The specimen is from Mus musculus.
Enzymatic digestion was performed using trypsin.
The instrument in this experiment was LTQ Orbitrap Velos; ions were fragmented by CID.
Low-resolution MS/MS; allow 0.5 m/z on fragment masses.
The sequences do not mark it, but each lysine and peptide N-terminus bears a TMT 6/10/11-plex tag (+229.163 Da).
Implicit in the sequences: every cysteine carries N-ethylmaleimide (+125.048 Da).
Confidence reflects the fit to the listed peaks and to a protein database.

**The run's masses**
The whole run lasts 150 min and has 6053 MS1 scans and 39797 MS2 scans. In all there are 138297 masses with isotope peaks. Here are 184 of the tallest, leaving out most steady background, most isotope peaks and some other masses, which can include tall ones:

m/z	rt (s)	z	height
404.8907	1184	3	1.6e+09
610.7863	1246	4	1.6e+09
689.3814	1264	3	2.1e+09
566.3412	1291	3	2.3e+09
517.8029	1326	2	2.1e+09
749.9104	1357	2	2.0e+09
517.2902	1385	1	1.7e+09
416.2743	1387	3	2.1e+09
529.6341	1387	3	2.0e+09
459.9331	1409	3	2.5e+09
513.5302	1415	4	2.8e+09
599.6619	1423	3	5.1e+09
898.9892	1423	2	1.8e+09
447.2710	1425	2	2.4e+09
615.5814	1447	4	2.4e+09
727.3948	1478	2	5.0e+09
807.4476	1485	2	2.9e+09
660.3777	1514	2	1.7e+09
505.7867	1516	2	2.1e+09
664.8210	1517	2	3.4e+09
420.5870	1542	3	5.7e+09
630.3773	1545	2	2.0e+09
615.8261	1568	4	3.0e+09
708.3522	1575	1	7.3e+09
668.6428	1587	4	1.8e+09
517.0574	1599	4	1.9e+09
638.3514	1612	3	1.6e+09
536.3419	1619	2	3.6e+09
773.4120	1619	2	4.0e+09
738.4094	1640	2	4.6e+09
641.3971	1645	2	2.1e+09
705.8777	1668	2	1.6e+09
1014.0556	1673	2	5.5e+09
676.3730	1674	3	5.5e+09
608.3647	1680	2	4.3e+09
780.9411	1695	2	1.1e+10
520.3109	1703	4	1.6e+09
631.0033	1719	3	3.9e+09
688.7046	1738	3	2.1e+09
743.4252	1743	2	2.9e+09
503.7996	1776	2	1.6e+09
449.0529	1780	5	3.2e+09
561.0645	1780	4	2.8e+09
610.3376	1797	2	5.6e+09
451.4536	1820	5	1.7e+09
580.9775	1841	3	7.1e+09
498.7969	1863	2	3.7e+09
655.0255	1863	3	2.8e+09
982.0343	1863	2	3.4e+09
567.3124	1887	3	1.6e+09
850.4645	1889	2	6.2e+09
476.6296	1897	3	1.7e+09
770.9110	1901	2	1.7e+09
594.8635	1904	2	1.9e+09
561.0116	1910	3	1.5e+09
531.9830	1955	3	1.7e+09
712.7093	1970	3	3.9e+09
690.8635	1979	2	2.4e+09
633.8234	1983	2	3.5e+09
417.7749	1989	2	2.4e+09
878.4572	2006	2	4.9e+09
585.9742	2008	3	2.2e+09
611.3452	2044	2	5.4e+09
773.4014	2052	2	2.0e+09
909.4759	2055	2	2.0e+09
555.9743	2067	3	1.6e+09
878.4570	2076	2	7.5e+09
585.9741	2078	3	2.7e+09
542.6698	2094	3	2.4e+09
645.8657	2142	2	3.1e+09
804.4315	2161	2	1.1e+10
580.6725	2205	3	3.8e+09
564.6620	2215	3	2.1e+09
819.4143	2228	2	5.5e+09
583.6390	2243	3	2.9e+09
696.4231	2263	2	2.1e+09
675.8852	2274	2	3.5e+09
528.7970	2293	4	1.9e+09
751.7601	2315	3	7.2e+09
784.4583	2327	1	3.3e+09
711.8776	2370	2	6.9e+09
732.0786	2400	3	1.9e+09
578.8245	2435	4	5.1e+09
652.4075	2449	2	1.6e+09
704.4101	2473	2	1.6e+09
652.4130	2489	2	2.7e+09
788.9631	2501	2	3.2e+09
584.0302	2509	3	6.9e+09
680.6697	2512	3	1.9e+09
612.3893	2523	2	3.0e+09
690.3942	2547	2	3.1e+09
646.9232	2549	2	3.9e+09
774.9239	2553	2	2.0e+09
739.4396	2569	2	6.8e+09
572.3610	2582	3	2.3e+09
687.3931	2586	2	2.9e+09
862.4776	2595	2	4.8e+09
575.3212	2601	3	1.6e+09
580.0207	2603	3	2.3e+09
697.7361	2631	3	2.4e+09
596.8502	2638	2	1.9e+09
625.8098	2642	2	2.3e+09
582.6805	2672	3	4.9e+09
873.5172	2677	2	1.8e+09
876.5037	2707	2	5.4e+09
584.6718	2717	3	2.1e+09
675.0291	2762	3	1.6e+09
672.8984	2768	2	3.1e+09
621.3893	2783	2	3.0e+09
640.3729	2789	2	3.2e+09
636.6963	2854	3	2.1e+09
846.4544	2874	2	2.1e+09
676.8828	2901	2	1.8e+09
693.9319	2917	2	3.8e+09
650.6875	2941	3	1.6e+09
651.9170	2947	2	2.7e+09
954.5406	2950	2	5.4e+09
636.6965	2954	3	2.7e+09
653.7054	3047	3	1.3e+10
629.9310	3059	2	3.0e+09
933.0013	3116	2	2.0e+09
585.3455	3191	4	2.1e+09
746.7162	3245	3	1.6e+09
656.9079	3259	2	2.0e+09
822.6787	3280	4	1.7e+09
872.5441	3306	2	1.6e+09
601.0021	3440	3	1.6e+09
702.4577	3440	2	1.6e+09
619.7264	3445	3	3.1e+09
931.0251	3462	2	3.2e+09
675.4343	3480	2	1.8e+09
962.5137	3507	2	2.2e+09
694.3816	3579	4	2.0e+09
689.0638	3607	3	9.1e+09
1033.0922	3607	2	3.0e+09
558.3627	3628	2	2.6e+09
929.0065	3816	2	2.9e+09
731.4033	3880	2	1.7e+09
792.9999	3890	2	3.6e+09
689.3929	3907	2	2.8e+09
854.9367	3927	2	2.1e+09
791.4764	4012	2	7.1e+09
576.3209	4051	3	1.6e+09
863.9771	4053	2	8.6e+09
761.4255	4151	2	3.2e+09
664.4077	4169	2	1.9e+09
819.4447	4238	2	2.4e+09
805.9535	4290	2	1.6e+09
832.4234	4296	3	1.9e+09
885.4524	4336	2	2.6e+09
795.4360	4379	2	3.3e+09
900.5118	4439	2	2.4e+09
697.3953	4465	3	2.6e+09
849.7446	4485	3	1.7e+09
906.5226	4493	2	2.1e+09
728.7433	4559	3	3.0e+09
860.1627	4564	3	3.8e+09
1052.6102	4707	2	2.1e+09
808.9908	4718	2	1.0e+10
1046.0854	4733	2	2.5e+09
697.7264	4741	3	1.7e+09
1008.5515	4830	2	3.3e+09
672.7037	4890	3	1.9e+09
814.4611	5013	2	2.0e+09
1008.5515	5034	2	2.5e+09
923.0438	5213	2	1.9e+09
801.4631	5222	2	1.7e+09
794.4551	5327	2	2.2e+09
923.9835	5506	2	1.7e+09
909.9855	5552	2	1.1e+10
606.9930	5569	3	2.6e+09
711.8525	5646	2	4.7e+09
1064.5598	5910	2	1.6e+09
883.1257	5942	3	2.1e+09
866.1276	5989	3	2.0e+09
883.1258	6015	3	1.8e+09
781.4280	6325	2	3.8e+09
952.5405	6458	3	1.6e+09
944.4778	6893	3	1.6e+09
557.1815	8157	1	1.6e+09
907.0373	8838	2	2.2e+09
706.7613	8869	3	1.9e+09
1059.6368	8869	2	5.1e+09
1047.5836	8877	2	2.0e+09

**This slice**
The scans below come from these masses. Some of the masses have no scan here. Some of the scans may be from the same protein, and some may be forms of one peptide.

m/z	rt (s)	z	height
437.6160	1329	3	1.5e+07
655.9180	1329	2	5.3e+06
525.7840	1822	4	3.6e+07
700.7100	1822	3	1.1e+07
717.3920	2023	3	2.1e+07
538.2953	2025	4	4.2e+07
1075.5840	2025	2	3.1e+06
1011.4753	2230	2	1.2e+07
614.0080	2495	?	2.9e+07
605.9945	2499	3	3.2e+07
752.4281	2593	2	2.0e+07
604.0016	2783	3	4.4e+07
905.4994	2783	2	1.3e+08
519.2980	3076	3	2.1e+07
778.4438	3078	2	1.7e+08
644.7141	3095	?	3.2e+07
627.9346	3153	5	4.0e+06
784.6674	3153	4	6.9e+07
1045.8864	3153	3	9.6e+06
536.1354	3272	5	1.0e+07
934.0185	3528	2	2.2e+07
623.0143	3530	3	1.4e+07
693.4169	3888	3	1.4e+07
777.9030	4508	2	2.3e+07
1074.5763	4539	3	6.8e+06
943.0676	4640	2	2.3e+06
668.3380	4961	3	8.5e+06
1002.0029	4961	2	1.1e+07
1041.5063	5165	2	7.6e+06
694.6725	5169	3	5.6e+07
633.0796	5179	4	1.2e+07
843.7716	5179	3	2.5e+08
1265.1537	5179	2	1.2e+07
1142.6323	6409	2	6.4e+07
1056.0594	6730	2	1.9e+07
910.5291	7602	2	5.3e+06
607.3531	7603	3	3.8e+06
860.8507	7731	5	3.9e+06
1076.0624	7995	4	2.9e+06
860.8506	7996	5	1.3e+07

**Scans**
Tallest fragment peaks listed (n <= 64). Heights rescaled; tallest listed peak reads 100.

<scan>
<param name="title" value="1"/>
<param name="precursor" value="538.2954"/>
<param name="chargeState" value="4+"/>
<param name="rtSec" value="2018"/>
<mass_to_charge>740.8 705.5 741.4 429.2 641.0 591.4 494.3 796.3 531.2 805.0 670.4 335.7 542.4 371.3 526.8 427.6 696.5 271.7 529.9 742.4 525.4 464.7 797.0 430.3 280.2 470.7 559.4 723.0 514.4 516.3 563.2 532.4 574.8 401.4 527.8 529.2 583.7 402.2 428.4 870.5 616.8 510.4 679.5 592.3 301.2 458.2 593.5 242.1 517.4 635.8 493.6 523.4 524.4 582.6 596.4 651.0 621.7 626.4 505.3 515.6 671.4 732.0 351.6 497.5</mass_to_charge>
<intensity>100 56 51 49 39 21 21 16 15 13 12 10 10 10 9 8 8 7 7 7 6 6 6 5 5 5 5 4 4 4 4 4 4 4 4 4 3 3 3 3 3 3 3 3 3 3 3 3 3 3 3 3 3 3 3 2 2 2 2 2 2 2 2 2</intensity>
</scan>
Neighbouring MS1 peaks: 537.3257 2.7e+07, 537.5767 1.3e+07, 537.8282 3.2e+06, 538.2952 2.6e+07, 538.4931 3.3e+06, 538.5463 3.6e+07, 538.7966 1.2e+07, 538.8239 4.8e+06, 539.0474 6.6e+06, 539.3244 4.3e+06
Annotated peaks:
* 526.8 = y8++
* 591.4 = y9++
* 641.0 = y10++
* 427.6 = y10+++
* 705.5 = y11++
* 740.8 = y12++
* 494.3 = y12+++
* 805.0 = y13++
* 301.2 = b1
* 429.2 = b2
* 542.4 = b3
* 670.4 = b4
* 335.7 = b4++
* 741.4 = b5
* 371.3 = b5++
* 870.5 = b6
* 514.4 = a3
* 796.3 = y13-H2O++ or y13-NH3++
* 430.3 = b2 isotope
* 671.4 = b4 isotope
* 742.4 = b5 isotope
Candidate peptides:
1) AQLQAEVEHLREDNLR (confidence 99%)
From: Signal-induced proliferation-associated 1-like protein 1 (Sipa1l1, Q8C0T5)

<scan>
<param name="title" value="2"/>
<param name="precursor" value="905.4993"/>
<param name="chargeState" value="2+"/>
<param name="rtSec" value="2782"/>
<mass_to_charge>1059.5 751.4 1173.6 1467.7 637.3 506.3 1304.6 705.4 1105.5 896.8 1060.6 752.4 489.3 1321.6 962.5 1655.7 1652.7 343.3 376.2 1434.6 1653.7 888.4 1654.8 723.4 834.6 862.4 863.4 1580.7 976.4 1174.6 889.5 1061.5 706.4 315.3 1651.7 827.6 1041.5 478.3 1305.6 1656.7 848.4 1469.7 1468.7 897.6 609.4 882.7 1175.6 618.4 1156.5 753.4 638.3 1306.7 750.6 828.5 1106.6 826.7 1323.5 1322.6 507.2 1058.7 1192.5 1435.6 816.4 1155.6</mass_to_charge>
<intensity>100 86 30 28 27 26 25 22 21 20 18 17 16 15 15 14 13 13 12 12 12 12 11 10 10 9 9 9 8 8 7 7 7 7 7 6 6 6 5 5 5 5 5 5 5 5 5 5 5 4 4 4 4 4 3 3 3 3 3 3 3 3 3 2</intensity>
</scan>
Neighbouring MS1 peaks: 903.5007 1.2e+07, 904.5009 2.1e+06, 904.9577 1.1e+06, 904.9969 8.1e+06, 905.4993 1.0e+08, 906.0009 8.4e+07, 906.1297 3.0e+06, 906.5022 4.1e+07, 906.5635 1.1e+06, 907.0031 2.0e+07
Annotated peaks:
* 376.2 = y1
* 489.3 = y2
* 618.4 = y3
* 705.4 = y4
* 834.6 = y5
* 962.5 = y7
* 1059.5 = y8
* 1173.6 = y9
* 1467.7 = y11
* 343.3 = b1
* 506.3 = b2
* 637.3 = b3
* 751.4 = b4
* 848.4 = b5
* 976.4 = b7
* 1105.5 = b8
* 1192.5 = b9
* 1321.6 = b10
* 1434.6 = b11
* 816.4 = y5-H2O
* 1041.5 = y8-H2O
* 1155.6 = y9-H2O
* 1156.5 = y9-NH3
* 888.4 = b6-NH3
* 315.3 = a1
* 478.3 = a2
* 609.4 = a3
* 723.4 = a4
* 1304.6 = y10 or b10-NH3
* 896.8 = parent-H2O++
* 507.2 = b2 isotope
* 638.3 = b3 isotope
* 706.4 = y4 isotope
* 752.4 = b4 isotope
* 889.5 = b6-NH3 isotope
* 1060.6 = y8 isotope
* 1106.6 = b8 isotope
* 1322.6 = b10 isotope
* 1435.6 = b11 isotope
* 1468.7 = y11 isotope
Candidate peptides:
1) LYMNPGAESELK (confidence 99%)
From: Intermembrane lipid transfer protein VPS13C (Vps13c, Q8BX70)

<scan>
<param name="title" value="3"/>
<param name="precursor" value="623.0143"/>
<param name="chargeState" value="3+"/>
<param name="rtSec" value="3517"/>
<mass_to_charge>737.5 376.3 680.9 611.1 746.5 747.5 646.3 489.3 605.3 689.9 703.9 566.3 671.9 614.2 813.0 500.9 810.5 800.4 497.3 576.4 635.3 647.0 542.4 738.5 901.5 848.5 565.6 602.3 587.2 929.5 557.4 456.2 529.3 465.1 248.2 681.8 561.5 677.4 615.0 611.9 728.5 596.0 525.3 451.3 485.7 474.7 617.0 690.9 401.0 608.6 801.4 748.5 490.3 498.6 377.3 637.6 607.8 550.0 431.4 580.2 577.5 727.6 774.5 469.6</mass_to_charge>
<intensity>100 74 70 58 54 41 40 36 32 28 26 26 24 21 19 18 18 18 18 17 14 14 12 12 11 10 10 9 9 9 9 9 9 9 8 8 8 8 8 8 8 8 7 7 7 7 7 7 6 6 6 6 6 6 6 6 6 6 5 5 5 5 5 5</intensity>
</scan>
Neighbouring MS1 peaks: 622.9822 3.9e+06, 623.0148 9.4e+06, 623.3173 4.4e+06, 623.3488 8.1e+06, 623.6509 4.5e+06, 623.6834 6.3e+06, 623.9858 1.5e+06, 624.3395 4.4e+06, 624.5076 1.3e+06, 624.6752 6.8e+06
Annotated peaks:
* 376.3 = y1
* 489.3 = y2
* 576.4 = y3
* 677.4 = y4
* 557.4 = b3
* 800.4 = b5
* 901.5 = b6
* 451.3 = b6++
* 596.0 = b9++
* 646.3 = b10++
* 689.9 = b11++
* 746.5 = b12++
* 774.5 = y5-H2O
* 525.3 = y8-H2O++
* 680.9 = b11-H2O++
* 737.5 = b12-H2O++
* 529.3 = b8-H2O++ or a3
* 377.3 = y1 isotope
* 490.3 = y2 isotope
* 577.5 = y3 isotope
* 801.4 = b5 isotope
Candidate peptides:
1) DVIGWTSSDTSLK (confidence 99%)
From: Signal-induced proliferation-associated 1-like protein 1 (Sipa1l1, Q8C0T5)

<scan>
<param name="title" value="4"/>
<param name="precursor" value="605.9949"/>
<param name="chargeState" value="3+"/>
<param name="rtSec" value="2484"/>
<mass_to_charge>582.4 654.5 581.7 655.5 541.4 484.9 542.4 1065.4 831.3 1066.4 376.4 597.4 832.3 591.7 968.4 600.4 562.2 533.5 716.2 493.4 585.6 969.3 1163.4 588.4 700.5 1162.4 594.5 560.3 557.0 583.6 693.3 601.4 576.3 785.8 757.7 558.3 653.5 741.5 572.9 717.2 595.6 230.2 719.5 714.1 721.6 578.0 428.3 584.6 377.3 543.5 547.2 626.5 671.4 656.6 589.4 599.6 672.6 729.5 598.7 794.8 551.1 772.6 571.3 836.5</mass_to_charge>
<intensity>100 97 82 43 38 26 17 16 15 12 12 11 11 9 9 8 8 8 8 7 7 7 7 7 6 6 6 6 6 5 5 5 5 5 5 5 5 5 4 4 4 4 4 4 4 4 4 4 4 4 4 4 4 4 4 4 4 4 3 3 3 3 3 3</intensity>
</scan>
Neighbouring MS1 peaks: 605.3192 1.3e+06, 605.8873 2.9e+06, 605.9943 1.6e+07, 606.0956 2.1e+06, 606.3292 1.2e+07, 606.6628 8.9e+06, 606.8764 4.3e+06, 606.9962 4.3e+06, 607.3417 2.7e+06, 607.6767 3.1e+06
Annotated peaks:
* 716.2 = y5
* 831.3 = y6
* 968.4 = y7
* 484.9 = y7++
* 1065.4 = y8
* 1162.4 = y9
* 581.7 = y9++
* 428.3 = b2
* 541.4 = b3
* 654.5 = b4
* 376.4 = b5++
* 493.4 = b7++
* 626.5 = a4
* 542.4 = b3 isotope
* 655.5 = b4 isotope
* 717.2 = y5 isotope
* 832.3 = y6 isotope
* 1066.4 = y8 isotope
Candidate peptides:
1) VVIIPPHDDCTPR (confidence 99%)
From: Signal-induced proliferation-associated 1-like protein 1 (Sipa1l1, Q8C0T5)

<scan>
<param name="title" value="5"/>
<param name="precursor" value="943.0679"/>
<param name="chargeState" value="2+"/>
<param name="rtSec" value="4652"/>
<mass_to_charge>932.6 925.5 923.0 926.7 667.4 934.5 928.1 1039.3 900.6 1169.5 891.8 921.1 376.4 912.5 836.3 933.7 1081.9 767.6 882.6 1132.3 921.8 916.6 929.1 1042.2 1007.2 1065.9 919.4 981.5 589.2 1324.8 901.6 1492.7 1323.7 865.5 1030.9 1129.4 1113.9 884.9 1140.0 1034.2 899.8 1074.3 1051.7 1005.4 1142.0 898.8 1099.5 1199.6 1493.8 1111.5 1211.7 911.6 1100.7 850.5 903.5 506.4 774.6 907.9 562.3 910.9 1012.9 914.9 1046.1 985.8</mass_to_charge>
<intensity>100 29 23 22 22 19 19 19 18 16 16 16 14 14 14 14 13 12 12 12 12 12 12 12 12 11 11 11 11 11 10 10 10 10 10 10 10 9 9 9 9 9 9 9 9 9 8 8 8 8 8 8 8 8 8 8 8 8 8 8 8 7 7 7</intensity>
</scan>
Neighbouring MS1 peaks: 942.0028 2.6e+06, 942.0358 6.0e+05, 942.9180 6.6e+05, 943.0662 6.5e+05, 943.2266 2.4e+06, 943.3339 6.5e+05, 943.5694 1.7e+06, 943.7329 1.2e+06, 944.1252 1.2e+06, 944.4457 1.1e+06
Annotated peaks:
* 376.4 = y1
* 562.3 = y3
* 774.6 = y5
* 506.4 = b2
* 1111.5 = b7
* 1323.7 = b9
* 1492.7 = y11 or b11-NH3
Candidate peptides:
1) YIQFQTTVISVK (confidence 90%)
From: Dimethylaniline monooxygenase [N-oxide-forming] 2 (Fmo2, Q8K2I3)

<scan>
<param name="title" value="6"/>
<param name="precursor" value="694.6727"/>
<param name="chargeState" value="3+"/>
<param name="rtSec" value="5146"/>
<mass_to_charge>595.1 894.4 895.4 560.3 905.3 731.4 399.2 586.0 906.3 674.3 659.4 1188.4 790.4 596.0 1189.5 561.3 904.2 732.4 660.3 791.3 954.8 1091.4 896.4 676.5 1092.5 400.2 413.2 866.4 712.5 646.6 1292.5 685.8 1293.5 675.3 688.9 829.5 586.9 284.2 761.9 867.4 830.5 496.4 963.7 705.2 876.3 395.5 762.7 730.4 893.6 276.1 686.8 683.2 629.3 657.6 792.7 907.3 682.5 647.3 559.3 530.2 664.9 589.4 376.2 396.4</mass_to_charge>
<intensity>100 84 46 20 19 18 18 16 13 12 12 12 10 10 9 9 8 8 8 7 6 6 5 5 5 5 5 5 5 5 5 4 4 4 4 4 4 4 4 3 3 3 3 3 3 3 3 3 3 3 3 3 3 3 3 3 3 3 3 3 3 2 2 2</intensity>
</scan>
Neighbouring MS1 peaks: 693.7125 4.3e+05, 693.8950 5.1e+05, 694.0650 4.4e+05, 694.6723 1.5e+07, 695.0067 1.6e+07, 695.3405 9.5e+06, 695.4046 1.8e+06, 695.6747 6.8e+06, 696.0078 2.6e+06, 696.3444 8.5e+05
Annotated peaks:
* 276.1 = y2
* 413.2 = y3
* 560.3 = y4
* 659.4 = y5
* 790.4 = y6
* 905.3 = y7
* 1091.4 = y8
* 1188.4 = y9
* 595.1 = y9++
* 676.5 = y10++
* 559.3 = b3
* 674.3 = b4
* 731.4 = b5
* 894.4 = b6
* 589.4 = b8++
* 1292.5 = b9
* 761.9 = b11++
* 904.2 = b13++
* 876.3 = b6-H2O
* 866.4 = a6
* 586.0 = y9-H2O++ or y9-NH3++
* 561.3 = y4 isotope
* 675.3 = b4 isotope
* 732.4 = b5 isotope
* 895.4 = b6 isotope
* 906.3 = y7 isotope
* 1092.5 = y8 isotope
* 1189.5 = y9 isotope
* 1293.5 = b9 isotope
Candidate peptides:
1) ISEDGYPWDMVFHTR (confidence 99%)
From: Dimethylaniline monooxygenase [N-oxide-forming] 2 (Fmo2, Q8K2I3)

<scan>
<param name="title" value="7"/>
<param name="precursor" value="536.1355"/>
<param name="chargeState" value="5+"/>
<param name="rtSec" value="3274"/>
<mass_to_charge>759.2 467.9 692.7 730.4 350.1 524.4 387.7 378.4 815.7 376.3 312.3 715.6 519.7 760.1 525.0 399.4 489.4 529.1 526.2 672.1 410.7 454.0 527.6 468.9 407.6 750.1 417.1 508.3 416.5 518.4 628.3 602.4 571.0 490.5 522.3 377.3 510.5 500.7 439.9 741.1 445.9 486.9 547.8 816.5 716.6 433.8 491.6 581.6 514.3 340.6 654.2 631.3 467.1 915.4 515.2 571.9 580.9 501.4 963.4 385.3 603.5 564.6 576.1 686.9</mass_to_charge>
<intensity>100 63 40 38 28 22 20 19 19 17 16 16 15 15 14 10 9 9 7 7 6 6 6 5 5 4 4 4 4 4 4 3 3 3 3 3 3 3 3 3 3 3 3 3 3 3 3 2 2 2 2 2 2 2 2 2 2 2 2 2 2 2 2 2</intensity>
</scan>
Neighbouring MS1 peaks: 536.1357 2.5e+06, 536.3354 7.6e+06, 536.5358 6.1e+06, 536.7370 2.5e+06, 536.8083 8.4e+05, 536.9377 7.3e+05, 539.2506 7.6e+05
Annotated peaks:
* 376.3 = y1
* 489.4 = y2
* 602.4 = y3
* 715.6 = y11++
* 759.2 = y12++
* 815.7 = y13++
* 399.4 = b3++
* 467.9 = b4++
* 524.4 = b5++
* 692.7 = b15+++
* 730.4 = b16+++
* 377.3 = y1 isotope
* 490.5 = y2 isotope
Candidate peptides:
1) KPIHLISSSDRPGLDLLK (confidence 99%)
From: Intermembrane lipid transfer protein VPS13C (Vps13c, Q8BX70)

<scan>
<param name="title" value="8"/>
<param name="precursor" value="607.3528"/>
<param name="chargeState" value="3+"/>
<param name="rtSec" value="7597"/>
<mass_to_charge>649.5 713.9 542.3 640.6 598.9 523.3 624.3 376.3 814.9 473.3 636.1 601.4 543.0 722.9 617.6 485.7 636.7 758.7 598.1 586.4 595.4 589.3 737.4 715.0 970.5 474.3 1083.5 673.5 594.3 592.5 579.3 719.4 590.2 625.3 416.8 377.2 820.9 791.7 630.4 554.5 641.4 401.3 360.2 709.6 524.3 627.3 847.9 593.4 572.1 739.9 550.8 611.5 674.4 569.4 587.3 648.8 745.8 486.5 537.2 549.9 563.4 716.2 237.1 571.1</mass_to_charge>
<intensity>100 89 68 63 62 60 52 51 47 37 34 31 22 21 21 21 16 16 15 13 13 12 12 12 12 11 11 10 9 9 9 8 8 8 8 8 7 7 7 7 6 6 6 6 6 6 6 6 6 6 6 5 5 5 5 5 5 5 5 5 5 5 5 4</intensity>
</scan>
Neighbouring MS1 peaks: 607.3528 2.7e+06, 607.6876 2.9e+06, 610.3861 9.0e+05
Annotated peaks:
* 376.3 = y1
* 523.3 = y2
* 624.3 = y3
* 737.4 = y4
* 589.3 = y7++
* 970.5 = b6
* 485.7 = b6++
* 1083.5 = b7
* 542.3 = b7++
* 598.9 = b8++
* 649.5 = b9++
* 722.9 = b10++
* 719.4 = y4-H2O
* 640.6 = b9-H2O++
* 713.9 = b10-H2O++
* 601.4 = parent-H2O+++
* 377.2 = y1 isotope
* 524.3 = y2 isotope
Candidate peptides:
1) DNIACVILTFK (confidence 99%)
From: Glucose-6-phosphate 1-dehydrogenase X (G6pdx, Q00612)

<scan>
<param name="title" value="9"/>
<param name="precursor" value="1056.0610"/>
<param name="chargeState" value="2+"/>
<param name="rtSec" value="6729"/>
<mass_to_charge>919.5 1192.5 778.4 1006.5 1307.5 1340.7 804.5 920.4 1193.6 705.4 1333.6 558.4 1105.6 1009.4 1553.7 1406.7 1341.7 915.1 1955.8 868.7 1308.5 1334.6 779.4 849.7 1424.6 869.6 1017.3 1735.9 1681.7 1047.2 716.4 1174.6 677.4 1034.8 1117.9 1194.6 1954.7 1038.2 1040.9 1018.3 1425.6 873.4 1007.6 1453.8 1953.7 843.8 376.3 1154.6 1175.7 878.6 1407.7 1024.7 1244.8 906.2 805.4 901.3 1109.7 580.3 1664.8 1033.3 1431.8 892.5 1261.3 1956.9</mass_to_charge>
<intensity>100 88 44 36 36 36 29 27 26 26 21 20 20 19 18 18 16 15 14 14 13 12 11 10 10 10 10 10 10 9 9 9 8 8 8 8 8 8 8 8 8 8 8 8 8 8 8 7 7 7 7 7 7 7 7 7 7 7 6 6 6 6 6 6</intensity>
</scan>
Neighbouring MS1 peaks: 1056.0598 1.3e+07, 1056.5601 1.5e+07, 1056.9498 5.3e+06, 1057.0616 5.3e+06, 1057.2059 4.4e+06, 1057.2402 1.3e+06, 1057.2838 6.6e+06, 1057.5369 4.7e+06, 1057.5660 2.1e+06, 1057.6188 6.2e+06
Annotated peaks:
* 376.3 = y1
* 580.3 = y3
* 778.4 = y5
* 1006.5 = y6
* 1192.5 = y7
* 1307.5 = y8
* 1406.7 = y9
* 1553.7 = y10
* 1681.7 = y11
* 558.4 = b3
* 705.4 = b4
* 804.5 = b5
* 919.5 = b6
* 1105.6 = b7
* 1333.6 = b8
* 1735.9 = b12
* 1174.6 = y7-H2O
* 1664.8 = y11-NH3
* 677.4 = a4
* 1047.2 = parent-H2O++
* 779.4 = y5 isotope
* 805.4 = b5 isotope
* 920.4 = b6 isotope
* 1007.6 = y6 isotope
* 1175.7 = y7-H2O isotope
* 1193.6 = y7 isotope
* 1308.5 = y8 isotope
* 1334.6 = b8 isotope
* 1407.7 = y9 isotope
Candidate peptides:
1) SIQFVDWCPTGFK (confidence 99%)
From: Tubulin alpha-1B chain (Tuba1b, P05213) (or a close relative)

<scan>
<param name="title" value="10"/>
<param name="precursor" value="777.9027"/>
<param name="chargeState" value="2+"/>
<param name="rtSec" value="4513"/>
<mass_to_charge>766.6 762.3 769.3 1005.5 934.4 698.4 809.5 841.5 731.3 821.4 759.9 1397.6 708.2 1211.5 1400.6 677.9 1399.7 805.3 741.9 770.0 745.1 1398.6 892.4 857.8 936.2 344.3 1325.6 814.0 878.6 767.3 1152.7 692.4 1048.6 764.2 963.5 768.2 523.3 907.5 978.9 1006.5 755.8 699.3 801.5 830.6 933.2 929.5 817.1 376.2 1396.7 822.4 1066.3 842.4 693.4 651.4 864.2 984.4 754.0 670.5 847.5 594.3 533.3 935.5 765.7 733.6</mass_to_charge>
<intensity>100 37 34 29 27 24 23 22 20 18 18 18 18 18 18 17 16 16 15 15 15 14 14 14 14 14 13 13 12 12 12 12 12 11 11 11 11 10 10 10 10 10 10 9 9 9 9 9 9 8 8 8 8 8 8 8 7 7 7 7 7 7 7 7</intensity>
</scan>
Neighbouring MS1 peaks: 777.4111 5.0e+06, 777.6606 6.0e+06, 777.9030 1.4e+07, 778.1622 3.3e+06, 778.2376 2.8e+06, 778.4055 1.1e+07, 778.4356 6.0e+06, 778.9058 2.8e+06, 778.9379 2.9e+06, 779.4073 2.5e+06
Annotated peaks:
* 847.5 = y6
* 1048.6 = y8
* 1211.5 = y9
* 344.3 = b1
* 594.3 = b3
* 708.2 = b4
* 821.4 = b5
* 934.4 = b6
* 1005.5 = b7
* 1152.7 = b8
* 533.3 = y3-NH3
* 769.3 = parent-H2O++
* 822.4 = b5 isotope
* 935.5 = b6 isotope
* 1006.5 = b7 isotope
Candidate peptides:
1) NYSNLLAFCR (confidence 99%)
From: Metaxin-2 (Mtx2, O88441)

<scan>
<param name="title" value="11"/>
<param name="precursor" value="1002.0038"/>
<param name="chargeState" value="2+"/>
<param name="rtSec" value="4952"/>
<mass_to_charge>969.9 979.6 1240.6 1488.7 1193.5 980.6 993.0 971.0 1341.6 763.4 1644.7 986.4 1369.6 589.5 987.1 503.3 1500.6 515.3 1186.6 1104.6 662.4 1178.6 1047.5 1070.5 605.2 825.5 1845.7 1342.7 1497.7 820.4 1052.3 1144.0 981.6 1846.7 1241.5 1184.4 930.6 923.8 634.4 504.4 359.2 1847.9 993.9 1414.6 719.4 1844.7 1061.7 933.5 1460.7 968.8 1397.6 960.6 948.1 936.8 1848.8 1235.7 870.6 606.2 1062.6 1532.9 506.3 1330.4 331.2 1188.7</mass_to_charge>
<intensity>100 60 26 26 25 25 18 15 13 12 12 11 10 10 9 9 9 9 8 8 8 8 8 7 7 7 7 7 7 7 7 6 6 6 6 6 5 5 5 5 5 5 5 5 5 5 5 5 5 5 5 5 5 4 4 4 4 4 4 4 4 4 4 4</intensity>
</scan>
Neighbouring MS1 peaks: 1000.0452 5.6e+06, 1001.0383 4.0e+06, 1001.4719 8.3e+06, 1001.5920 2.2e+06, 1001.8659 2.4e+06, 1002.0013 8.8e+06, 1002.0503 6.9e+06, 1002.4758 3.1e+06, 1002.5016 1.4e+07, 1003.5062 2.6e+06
Annotated peaks:
* 515.3 = y5
* 662.4 = y6
* 825.5 = y7
* 1070.5 = y9
* 1240.6 = y11
* 1369.6 = y12
* 1497.7 = y13
* 1644.7 = y14
* 359.2 = b1
* 506.3 = b2
* 634.4 = b3
* 763.4 = b4
* 820.4 = b5
* 933.5 = b6
* 1047.5 = b7
* 1178.6 = b8
* 1341.6 = b9
* 1488.7 = b10
* 331.2 = a1
* 1460.7 = a10
* 993.0 = parent-H2O++
* 1241.5 = y11 isotope
* 1342.7 = b9 isotope
Candidate peptides:
1) EFQEGLNMYFPGVSR (confidence 99%)
From: Cholinesterase (Bche, Q03311)

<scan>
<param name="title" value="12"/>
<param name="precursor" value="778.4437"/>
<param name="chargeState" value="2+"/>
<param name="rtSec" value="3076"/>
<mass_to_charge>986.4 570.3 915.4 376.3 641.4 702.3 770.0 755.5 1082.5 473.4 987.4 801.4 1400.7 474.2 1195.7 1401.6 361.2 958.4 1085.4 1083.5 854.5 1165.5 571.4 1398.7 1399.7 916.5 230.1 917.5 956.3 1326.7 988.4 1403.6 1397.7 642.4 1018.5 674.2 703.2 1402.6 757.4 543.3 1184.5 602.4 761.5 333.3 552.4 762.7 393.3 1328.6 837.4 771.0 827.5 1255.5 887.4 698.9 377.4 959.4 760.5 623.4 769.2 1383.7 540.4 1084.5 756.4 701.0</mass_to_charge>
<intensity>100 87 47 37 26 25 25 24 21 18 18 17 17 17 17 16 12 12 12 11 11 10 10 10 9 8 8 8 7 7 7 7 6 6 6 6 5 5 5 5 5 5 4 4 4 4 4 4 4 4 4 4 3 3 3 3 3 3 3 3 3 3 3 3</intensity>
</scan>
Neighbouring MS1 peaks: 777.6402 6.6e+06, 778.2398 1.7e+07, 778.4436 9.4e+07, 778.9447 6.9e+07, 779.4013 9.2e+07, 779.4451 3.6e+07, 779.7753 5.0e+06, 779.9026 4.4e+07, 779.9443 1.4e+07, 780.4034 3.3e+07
Annotated peaks:
* 376.3 = y1
* 473.4 = y2
* 570.3 = y3
* 641.4 = y4
* 755.5 = y5
* 854.5 = y6
* 1082.5 = y7
* 1195.7 = y8
* 361.2 = b1
* 474.2 = b2
* 702.3 = b3
* 801.4 = b4
* 915.4 = b5
* 986.4 = b6
* 552.4 = y3-H2O
* 623.4 = y4-H2O
* 837.4 = y6-NH3
* 333.3 = a1
* 674.2 = a3
* 887.4 = a5
* 377.4 = y1 isotope
* 571.4 = y3 isotope
* 642.4 = y4 isotope
* 703.2 = b3 isotope
* 756.4 = y5 isotope
* 916.5 = b5 isotope
* 987.4 = b6 isotope
Candidate peptides:
1) MLCVNAPPK (confidence 99%)
From: Protein FAM98A (Fam98a, Q3TJZ6)

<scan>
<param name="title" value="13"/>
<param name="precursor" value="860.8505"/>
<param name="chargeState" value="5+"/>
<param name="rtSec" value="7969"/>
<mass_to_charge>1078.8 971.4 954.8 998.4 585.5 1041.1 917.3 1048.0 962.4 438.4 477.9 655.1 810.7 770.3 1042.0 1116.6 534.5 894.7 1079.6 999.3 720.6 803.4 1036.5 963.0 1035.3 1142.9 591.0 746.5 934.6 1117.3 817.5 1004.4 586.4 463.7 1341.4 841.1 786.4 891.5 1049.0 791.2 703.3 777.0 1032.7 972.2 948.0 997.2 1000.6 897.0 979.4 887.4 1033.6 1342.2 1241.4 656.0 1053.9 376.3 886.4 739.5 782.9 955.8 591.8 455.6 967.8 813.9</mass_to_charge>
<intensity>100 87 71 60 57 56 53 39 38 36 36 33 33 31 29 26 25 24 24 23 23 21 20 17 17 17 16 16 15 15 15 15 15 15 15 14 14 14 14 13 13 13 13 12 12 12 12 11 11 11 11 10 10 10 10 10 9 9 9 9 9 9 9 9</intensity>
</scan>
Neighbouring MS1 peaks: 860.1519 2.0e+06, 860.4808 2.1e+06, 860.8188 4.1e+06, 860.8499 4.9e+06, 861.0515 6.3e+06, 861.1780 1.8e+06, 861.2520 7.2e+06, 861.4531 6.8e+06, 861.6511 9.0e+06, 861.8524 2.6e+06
Annotated peaks:
* 376.3 = y1
* 438.4 = y5++
* 810.7 = y13++
* 1053.9 = y15++
* 746.5 = y16+++
* 770.3 = y17+++
* 803.4 = y18+++
* 841.1 = y19+++
* 954.8 = y21+++
* 998.4 = y22+++
* 1041.1 = y23+++
* 1078.8 = y24+++
* 1116.6 = y25+++
* 703.3 = b4
* 817.5 = b5
* 477.9 = b6++
* 534.5 = b7++
* 591.0 = b8++
* 655.1 = b9++
* 720.6 = b10++
* 777.0 = b11++
* 997.2 = b14++
* 1032.7 = b15++
* 1341.4 = b18++
* 894.7 = b18+++
Candidate peptides:
1) DVMQNHLLQMLCLVAMEKPATTGSDDVRDEK (confidence 99%)
From: Glucose-6-phosphate 1-dehydrogenase X (G6pdx, Q00612)

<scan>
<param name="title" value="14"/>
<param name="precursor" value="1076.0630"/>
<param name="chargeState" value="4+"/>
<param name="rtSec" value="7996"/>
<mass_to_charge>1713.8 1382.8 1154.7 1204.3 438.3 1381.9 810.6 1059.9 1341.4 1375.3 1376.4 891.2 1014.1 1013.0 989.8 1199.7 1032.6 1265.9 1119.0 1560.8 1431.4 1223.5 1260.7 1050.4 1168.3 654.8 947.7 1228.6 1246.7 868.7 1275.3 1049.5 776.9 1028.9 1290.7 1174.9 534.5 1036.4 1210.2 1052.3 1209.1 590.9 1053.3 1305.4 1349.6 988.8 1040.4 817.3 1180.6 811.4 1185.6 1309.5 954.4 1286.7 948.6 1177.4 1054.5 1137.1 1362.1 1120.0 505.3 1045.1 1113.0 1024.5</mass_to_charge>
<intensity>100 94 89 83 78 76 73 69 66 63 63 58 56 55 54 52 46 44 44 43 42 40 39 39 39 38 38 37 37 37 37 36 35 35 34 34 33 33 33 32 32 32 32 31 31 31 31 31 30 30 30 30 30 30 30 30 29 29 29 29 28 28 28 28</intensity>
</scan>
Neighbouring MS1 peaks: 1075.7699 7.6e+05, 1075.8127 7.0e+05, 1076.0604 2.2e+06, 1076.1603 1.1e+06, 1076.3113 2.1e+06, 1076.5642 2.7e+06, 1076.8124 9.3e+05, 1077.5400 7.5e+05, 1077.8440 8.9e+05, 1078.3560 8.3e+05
Annotated peaks:
* 505.3 = y2
* 810.6 = y13++
* 1119.0 = y16++
* 1154.7 = y17++
* 1204.3 = y18++
* 1260.7 = y19++
* 1431.4 = y21++
* 1560.8 = y23++
* 1286.7 = y29+++
* 817.3 = b5
* 954.4 = b6
* 534.5 = b7++
* 1180.6 = b8
* 590.9 = b8++
* 654.8 = b9++
* 776.9 = b11++
* 891.2 = b12++
* 947.7 = b13++
* 1032.6 = b15++
* 1341.4 = b18++
* 1713.8 = b26++
Candidate peptides:
1) DVMQNHLLQMLCLVAMEKPATTGSDDVRDEK with an M+1 precursor (confidence 99%)
From: Glucose-6-phosphate 1-dehydrogenase X (G6pdx, Q00612)

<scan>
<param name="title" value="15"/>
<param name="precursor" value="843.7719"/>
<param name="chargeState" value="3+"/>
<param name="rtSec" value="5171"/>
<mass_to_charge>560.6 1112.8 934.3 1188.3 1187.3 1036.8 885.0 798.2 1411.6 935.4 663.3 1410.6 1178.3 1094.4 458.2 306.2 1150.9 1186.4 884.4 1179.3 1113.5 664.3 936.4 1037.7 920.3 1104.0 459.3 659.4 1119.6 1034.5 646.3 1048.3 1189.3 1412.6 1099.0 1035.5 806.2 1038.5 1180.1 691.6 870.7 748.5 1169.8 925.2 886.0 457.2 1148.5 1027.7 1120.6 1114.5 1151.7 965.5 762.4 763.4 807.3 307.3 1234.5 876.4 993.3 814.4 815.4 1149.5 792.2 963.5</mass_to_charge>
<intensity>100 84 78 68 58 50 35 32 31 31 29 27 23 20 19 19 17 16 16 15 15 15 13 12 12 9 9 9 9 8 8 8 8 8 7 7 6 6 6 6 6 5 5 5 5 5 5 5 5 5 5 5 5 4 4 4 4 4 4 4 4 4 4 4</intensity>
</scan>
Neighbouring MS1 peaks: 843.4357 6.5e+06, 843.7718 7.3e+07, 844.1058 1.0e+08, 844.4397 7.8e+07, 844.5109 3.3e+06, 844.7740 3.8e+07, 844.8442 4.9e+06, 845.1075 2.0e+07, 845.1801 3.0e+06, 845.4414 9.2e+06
Annotated peaks:
* 306.2 = y2
* 663.3 = y5
* 762.4 = y6
* 1119.6 = y7
* 560.6 = y7++
* 1234.5 = y8
* 748.5 = y10++
* 798.2 = y11++
* 1036.8 = y15++
* 1094.4 = y16++
* 458.2 = b2
* 659.4 = b4
* 1034.5 = b7
* 1148.5 = b8
* 1410.6 = b10
* 884.4 = b11++
* 934.3 = b12++
* 1112.8 = b15++
* 1178.3 = b16++
* 646.3 = y5-NH3
* 1104.0 = b15-NH3++ or b15-H2O++
* 664.3 = y5 isotope
* 1035.5 = b7 isotope
* 1120.6 = y7 isotope
* 1149.5 = b8 isotope
Candidate peptides:
1) LDSNFEVNFDKVPMEMR (confidence 99%)
From: Intermembrane lipid transfer protein VPS13C (Vps13c, Q8BX70)

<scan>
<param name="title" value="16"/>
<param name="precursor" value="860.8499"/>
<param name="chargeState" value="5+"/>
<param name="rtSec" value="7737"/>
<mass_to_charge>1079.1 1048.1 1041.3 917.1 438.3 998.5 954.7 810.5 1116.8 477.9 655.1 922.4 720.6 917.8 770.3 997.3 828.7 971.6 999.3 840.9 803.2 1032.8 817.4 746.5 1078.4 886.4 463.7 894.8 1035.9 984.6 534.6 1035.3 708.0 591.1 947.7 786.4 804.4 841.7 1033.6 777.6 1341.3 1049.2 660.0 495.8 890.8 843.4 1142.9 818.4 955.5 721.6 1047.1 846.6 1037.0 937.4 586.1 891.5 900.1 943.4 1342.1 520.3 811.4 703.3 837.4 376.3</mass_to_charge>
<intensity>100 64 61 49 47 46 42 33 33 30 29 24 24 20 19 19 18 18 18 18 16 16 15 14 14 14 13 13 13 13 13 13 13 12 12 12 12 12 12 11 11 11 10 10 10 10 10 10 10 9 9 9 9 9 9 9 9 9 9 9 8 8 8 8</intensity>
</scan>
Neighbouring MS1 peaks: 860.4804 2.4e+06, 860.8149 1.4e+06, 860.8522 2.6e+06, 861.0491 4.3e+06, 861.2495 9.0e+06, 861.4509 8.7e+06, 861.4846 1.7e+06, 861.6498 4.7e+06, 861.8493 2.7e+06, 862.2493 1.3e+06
The same precursor as scan 13, but 4 min earlier. Recurring here: that scan's b18++, b18+++, y1, y5++, y13++, y17+++, y22+++ and y23+++.
Annotated peaks:
* 376.3 = y1
* 438.3 = y5++
* 495.8 = y6++
* 810.5 = y13++
* 770.3 = y17+++
* 917.1 = y20+++
* 998.5 = y22+++
* 1041.3 = y23+++
* 703.3 = b4
* 817.4 = b5
* 477.9 = b6++
* 534.6 = b7++
* 591.1 = b8++
* 655.1 = b9++
* 720.6 = b10++
* 947.7 = b13++
* 997.3 = b14++
* 1032.8 = b15++
* 1341.3 = b18++
* 894.8 = b18+++
* 937.4 = b6-NH3
* 954.7 = y21+++ or b6
* 818.4 = b5 isotope
Candidate peptides:
1) DVMQNHLLQMLCLVAMEKPATTGSDDVRDEK (confidence 99%)
From: Glucose-6-phosphate 1-dehydrogenase X (G6pdx, Q00612)

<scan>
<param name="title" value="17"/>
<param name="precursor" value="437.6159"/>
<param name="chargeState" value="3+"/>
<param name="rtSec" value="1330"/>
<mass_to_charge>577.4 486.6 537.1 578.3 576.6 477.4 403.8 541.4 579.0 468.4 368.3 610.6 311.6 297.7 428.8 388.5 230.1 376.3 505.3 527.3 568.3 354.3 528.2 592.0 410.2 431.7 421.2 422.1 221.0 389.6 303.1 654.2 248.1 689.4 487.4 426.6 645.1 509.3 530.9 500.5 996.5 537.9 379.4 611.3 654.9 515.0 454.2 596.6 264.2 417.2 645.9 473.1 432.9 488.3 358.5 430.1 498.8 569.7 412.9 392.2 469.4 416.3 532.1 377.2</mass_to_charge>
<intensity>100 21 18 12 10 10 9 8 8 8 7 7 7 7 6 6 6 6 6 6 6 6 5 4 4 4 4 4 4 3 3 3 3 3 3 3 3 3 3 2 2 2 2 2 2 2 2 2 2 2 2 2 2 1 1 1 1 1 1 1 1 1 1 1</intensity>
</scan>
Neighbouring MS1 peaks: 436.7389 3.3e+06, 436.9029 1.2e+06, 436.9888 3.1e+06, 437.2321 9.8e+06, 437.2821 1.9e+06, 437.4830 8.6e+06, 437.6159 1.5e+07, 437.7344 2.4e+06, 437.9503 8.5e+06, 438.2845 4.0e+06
Annotated peaks:
* 376.3 = y1
* 368.3 = y4++
* 403.8 = y5++
* 576.6 = b3
* 689.4 = b4
* 477.4 = y6++ or a2
* 377.2 = y1 isotope
Candidate peptides:
1) QFAIVFK (confidence 95%)
From: Nuclear factor NF-kappa-B p105 subunit (Nfkb1, P25799)

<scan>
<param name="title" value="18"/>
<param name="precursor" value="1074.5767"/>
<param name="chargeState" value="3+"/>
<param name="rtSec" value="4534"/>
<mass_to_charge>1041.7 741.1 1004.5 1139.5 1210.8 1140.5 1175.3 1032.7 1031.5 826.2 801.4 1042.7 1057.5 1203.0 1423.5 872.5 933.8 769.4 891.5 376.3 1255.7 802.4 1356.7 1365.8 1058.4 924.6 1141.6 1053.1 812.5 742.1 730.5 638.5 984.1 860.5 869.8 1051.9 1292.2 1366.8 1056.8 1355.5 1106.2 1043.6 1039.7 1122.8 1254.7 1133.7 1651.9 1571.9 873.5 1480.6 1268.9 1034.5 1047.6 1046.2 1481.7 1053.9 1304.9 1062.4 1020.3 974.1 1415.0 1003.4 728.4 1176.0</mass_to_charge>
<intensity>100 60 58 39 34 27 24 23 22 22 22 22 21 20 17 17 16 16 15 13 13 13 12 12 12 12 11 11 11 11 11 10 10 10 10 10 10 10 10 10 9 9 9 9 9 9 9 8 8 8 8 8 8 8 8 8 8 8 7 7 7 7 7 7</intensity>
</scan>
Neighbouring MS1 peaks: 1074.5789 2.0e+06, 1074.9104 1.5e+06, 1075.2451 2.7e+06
Annotated peaks:
* 376.3 = y1
* 638.5 = y3
* 801.4 = y4
* 872.5 = y5
* 1139.5 = y8
* 1254.7 = y9
* 1415.0 = y22++
* 741.1 = b9++
* 769.4 = b10++
* 826.2 = b11++
* 869.8 = b12++
* 933.8 = b13++
* 984.1 = b14++
* 1041.7 = b15++
* 1175.3 = b18++
* 1210.8 = b19++
* 1292.2 = b20++
* 1423.5 = b22++
* 891.5 = b4-NH3
* 860.5 = b12-H2O++
* 924.6 = b13-H2O++
* 1032.7 = b15-H2O++
* 1356.7 = b21-H2O++
* 1365.8 = b8 or b21++
* 802.4 = y4 isotope
* 873.5 = y5 isotope
* 1140.5 = y8 isotope
Candidate peptides:
1) YKGTTQEVDGLSQTDGPLAYFDK with an M+1 precursor (confidence 98%)
From: Phospholipid-transporting ATPase 11C (Atp11c, Q9QZW0)

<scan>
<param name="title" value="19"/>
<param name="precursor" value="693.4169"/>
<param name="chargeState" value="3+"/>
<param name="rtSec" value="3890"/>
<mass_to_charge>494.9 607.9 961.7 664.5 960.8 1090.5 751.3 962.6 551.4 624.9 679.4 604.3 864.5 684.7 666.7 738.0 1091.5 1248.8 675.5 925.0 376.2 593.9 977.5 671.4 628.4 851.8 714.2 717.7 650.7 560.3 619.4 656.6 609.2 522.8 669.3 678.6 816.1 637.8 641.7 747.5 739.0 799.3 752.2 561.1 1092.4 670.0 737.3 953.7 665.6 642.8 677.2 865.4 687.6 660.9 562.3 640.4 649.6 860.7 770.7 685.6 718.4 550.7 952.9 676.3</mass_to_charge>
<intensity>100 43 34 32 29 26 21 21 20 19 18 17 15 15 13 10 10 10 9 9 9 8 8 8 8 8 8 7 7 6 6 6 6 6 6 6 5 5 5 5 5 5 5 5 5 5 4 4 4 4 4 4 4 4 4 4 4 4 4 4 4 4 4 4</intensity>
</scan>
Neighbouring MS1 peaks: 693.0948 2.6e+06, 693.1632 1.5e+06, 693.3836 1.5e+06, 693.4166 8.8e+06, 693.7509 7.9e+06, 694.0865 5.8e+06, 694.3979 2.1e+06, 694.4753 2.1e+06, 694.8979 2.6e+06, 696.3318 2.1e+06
Annotated peaks:
* 376.2 = y1
* 604.3 = y2
* 751.3 = y3
* 864.5 = y4
* 977.5 = y5
* 1090.5 = y6
* 494.9 = b5++
* 551.4 = b6++
* 607.9 = b7++
* 664.5 = b8++
* 738.0 = b9++
* 752.2 = y3 isotope
* 865.4 = y4 isotope
* 1091.5 = y6 isotope
Candidate peptides:
1) TQKGDILLFCK (confidence 99%)
From: Phospholipid-transporting ATPase 11C (Atp11c, Q9QZW0)

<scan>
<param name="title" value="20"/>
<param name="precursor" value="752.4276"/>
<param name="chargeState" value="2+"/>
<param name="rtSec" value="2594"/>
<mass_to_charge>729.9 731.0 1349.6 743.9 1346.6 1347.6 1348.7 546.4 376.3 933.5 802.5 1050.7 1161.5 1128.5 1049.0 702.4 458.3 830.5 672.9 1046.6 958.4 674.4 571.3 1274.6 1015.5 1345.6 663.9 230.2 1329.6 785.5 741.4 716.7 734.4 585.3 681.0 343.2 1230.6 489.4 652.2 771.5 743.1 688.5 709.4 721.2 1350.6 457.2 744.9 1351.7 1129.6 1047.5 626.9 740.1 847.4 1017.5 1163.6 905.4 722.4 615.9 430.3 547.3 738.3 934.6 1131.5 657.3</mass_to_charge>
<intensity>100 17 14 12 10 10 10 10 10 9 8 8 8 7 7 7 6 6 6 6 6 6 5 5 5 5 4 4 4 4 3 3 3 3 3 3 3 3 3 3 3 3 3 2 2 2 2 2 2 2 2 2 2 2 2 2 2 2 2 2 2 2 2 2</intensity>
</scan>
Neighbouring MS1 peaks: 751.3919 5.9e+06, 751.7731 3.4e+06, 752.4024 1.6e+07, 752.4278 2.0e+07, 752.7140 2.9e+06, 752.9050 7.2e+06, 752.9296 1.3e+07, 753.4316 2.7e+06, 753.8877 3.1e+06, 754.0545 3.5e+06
Annotated peaks:
* 376.3 = y1
* 489.4 = y2
* 546.4 = y3
* 802.5 = y5
* 933.5 = y6
* 1046.6 = y7
* 458.3 = b1
* 571.3 = b2
* 702.4 = b3
* 830.5 = b4
* 958.4 = b5
* 1015.5 = b6
* 1128.5 = b7
* 785.5 = y5-NH3
* 430.3 = a1
* 547.3 = y3 isotope
* 934.6 = y6 isotope
* 1047.5 = y7 isotope
* 1129.6 = b7 isotope
Candidate peptides:
1) CLMQQGIK (confidence 99%)
From: Fermitin family homolog 3 (Fermt3, Q8K1B8)

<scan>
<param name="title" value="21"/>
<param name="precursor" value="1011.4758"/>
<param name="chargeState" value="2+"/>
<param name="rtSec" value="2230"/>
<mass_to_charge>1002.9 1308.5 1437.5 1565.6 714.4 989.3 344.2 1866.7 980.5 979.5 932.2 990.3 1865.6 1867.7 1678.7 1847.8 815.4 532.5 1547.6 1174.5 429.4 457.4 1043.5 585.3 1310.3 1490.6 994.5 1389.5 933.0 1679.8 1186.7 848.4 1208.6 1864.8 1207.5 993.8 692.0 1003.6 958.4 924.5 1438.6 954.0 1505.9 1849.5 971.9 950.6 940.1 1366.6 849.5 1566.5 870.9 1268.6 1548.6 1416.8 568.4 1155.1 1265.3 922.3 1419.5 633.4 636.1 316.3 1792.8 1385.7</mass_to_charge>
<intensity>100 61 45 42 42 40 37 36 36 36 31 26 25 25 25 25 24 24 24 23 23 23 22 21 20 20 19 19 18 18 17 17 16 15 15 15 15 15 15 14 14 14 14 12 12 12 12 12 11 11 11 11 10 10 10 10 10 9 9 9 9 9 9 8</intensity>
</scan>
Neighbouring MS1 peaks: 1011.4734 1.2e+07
Annotated peaks:
* 633.4 = y5
* 848.4 = y7
* 979.5 = y8
* 1207.5 = y9
* 1308.5 = y10
* 1437.5 = y11
* 1565.6 = y12
* 1678.7 = y13
* 344.2 = b1
* 585.3 = b3
* 714.4 = b4
* 815.4 = b5
* 1043.5 = b6
* 1174.5 = b7
* 1389.5 = b9
* 1490.6 = b10
* 1847.8 = b13
* 1419.5 = y11-H2O
* 568.4 = b3-NH3
* 316.3 = a1
* 429.4 = a2
* 1547.6 = b11 or y12-H2O
* 1002.9 = parent-H2O++
* 849.5 = y7 isotope
* 1438.6 = y11 isotope
* 1566.5 = y12 isotope
* 1679.8 = y13 isotope
Candidate peptides:
1) NIQETCMSQTGWNR (confidence 99%)
From: Glucose-6-phosphate 1-dehydrogenase X (G6pdx, Q00612)

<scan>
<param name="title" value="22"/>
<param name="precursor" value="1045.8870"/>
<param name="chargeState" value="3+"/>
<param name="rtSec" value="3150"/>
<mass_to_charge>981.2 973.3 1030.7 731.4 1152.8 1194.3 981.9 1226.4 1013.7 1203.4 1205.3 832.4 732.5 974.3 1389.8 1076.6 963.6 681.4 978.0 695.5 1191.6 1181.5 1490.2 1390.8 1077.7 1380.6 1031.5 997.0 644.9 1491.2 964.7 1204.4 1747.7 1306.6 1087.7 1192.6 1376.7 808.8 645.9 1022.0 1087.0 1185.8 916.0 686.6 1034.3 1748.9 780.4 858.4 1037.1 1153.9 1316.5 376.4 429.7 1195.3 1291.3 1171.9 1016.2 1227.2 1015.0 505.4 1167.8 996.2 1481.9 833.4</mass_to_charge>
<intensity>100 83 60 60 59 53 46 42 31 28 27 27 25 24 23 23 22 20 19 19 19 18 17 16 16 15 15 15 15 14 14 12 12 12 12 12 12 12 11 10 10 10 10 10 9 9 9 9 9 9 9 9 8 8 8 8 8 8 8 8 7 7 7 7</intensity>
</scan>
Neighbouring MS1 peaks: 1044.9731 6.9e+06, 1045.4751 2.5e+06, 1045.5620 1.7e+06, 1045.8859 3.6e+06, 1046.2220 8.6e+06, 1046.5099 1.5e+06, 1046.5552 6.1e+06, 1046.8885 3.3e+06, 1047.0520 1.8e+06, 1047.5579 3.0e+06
Annotated peaks:
* 376.4 = y1
* 505.4 = y2
* 731.4 = y4
* 832.4 = y5
* 963.6 = y6
* 1076.6 = y7
* 1191.6 = y8
* 1306.6 = y9
* 429.7 = b3++
* 1389.8 = b8
* 695.5 = b8++
* 808.8 = b10++
* 916.0 = b12++
* 973.3 = b13++
* 1030.7 = b14++
* 1087.0 = b15++
* 1152.8 = b16++
* 1203.4 = b17++
* 1316.5 = b19++
* 1380.6 = b20++
* 1194.3 = b17-H2O++
* 732.5 = y4 isotope
* 833.4 = y5 isotope
* 964.7 = y6 isotope
* 1077.7 = y7 isotope
* 1192.6 = y8 isotope
* 1390.8 = b8 isotope
Candidate peptides:
1) KRDEESSVPETIDDLMTPEEK (confidence 99%)
From: Intermembrane lipid transfer protein VPS13C (Vps13c, Q8BX70)

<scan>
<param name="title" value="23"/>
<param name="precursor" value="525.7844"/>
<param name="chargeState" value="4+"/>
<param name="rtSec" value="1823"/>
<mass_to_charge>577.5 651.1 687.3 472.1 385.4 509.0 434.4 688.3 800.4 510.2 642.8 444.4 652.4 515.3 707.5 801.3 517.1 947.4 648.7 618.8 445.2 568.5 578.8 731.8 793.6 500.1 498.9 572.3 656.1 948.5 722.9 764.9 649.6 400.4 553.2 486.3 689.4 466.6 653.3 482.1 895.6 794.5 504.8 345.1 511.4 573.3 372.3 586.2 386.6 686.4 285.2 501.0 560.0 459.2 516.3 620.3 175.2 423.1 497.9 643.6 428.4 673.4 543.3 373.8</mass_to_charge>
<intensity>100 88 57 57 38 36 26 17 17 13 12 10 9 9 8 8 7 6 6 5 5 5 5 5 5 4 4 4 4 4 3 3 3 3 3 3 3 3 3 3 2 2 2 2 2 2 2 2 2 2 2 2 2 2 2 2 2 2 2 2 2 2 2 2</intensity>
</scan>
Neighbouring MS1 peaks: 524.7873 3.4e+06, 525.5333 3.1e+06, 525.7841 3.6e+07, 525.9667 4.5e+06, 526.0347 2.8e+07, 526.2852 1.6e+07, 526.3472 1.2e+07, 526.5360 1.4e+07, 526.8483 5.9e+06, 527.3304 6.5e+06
Annotated peaks:
* 509.0 = y5++
* 577.5 = y6++
* 385.4 = y6+++
* 651.1 = y7++
* 434.4 = y7+++
* 707.5 = y8++
* 472.1 = y8+++
* 764.9 = y9++
* 510.2 = y9+++
* 345.1 = b1
* 515.3 = b3
* 572.3 = b4
* 687.3 = b5
* 800.4 = b6
* 947.4 = b7
* 642.8 = b12+++ or y7-NH3++
* 516.3 = b3 isotope
* 688.3 = b5 isotope
* 801.3 = b6 isotope
* 948.5 = b7 isotope
Candidate peptides:
1) DVAGDIFHQQCKR (confidence 99%)
From: Glucose-6-phosphate 1-dehydrogenase X (G6pdx, Q00612)

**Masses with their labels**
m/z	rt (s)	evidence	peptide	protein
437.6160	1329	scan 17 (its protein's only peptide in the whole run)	QFAIVFK	Nfkb1 (rests on one peptide)
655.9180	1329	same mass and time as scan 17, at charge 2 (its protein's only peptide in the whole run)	QFAIVFK	Nfkb1 (rests on one peptide)
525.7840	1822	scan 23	DVAGDIFHQQCKR	G6pdx
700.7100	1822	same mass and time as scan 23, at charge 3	DVAGDIFHQQCKR	G6pdx
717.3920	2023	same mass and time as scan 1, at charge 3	AQLQAEVEHLREDNLR	Sipa1l1
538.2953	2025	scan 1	AQLQAEVEHLREDNLR	Sipa1l1
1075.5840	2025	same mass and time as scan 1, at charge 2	AQLQAEVEHLREDNLR	Sipa1l1
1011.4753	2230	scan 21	NIQETCMSQTGWNR	G6pdx
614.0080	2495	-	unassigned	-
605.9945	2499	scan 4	VVIIPPHDDCTPR	Sipa1l1
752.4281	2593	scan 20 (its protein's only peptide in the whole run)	CLMQQGIK	Fermt3 (rests on one peptide)
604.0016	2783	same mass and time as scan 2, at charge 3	LYMNPGAESELK	Vps13c
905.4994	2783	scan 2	LYMNPGAESELK	Vps13c
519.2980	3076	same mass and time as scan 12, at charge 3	MLCVNAPPK	Fam98a
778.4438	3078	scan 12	MLCVNAPPK	Fam98a
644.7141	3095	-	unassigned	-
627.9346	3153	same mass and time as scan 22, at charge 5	KRDEESSVPETIDDLMTPEEK	Vps13c
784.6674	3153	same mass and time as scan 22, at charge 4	KRDEESSVPETIDDLMTPEEK	Vps13c
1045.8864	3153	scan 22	KRDEESSVPETIDDLMTPEEK	Vps13c
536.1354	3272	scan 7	KPIHLISSSDRPGLDLLK	Vps13c
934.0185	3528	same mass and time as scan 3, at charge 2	DVIGWTSSDTSLK	Sipa1l1
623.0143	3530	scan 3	DVIGWTSSDTSLK	Sipa1l1
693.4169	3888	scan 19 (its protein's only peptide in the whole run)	TQKGDILLFCK	Atp11c (rests on one peptide)
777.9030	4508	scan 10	NYSNLLAFCR	Mtx2
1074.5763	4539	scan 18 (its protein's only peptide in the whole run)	YKGTTQEVDGLSQTDGPLAYFDK with an M+1 precursor	Atp11c (rests on one peptide)
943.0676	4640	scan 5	YIQFQTTVISVK	Fmo2
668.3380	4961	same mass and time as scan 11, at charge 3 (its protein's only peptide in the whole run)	EFQEGLNMYFPGVSR	Bche (rests on one peptide)
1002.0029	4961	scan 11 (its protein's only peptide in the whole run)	EFQEGLNMYFPGVSR	Bche (rests on one peptide)
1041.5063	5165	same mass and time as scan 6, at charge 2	ISEDGYPWDMVFHTR	Fmo2
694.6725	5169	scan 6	ISEDGYPWDMVFHTR	Fmo2
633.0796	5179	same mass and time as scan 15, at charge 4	LDSNFEVNFDKVPMEMR	Vps13c
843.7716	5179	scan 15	LDSNFEVNFDKVPMEMR	Vps13c
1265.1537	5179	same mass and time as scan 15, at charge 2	LDSNFEVNFDKVPMEMR	Vps13c
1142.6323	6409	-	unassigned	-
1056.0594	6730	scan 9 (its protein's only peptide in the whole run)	SIQFVDWCPTGFK	Tuba1b (or a close relative) (rests on one peptide)
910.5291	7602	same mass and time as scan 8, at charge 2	DNIACVILTFK	G6pdx
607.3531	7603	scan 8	DNIACVILTFK	G6pdx
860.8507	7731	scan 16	DVMQNHLLQMLCLVAMEKPATTGSDDVRDEK	G6pdx
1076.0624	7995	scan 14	DVMQNHLLQMLCLVAMEKPATTGSDDVRDEK with an M+1 precursor	G6pdx
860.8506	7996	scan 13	DVMQNHLLQMLCLVAMEKPATTGSDDVRDEK	G6pdx

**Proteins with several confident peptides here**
- Scans 1, 3 and 4: 3 peptides of Signal-induced proliferation-associated 1-like protein 1 (Sipa1l1, Q8C0T5). These scans cover residues 903-915, 1022-1034 and 1741-1756 of its 1782 residues.
- Scans 2, 7, 15 and 22: 4 peptides of Intermembrane lipid transfer protein VPS13C (Vps13c, Q8BX70). These scans cover residues 305-316, 484-504, 974-991 and 3151-3167 of its 3748 residues.
- Scans 5 and 6: 2 peptides of Dimethylaniline monooxygenase [N-oxide-forming] 2 (Fmo2, Q8K2I3). These scans cover residues 103-114 and 224-238 of its 535 residues.
- Scans 8, 13, 14, 16, 21 and 23: 4 peptides of Glucose-6-phosphate 1-dehydrogenase X (G6pdx, Q00612). These scans cover residues 153-166, 228-238, 258-288 and 375-387 of its 515 residues.
- Scans 18 and 19: 2 peptides of Phospholipid-transporting ATPase 11C (Atp11c, Q9QZW0). These scans cover residues 431-453 and 553-563 of its 1129 residues.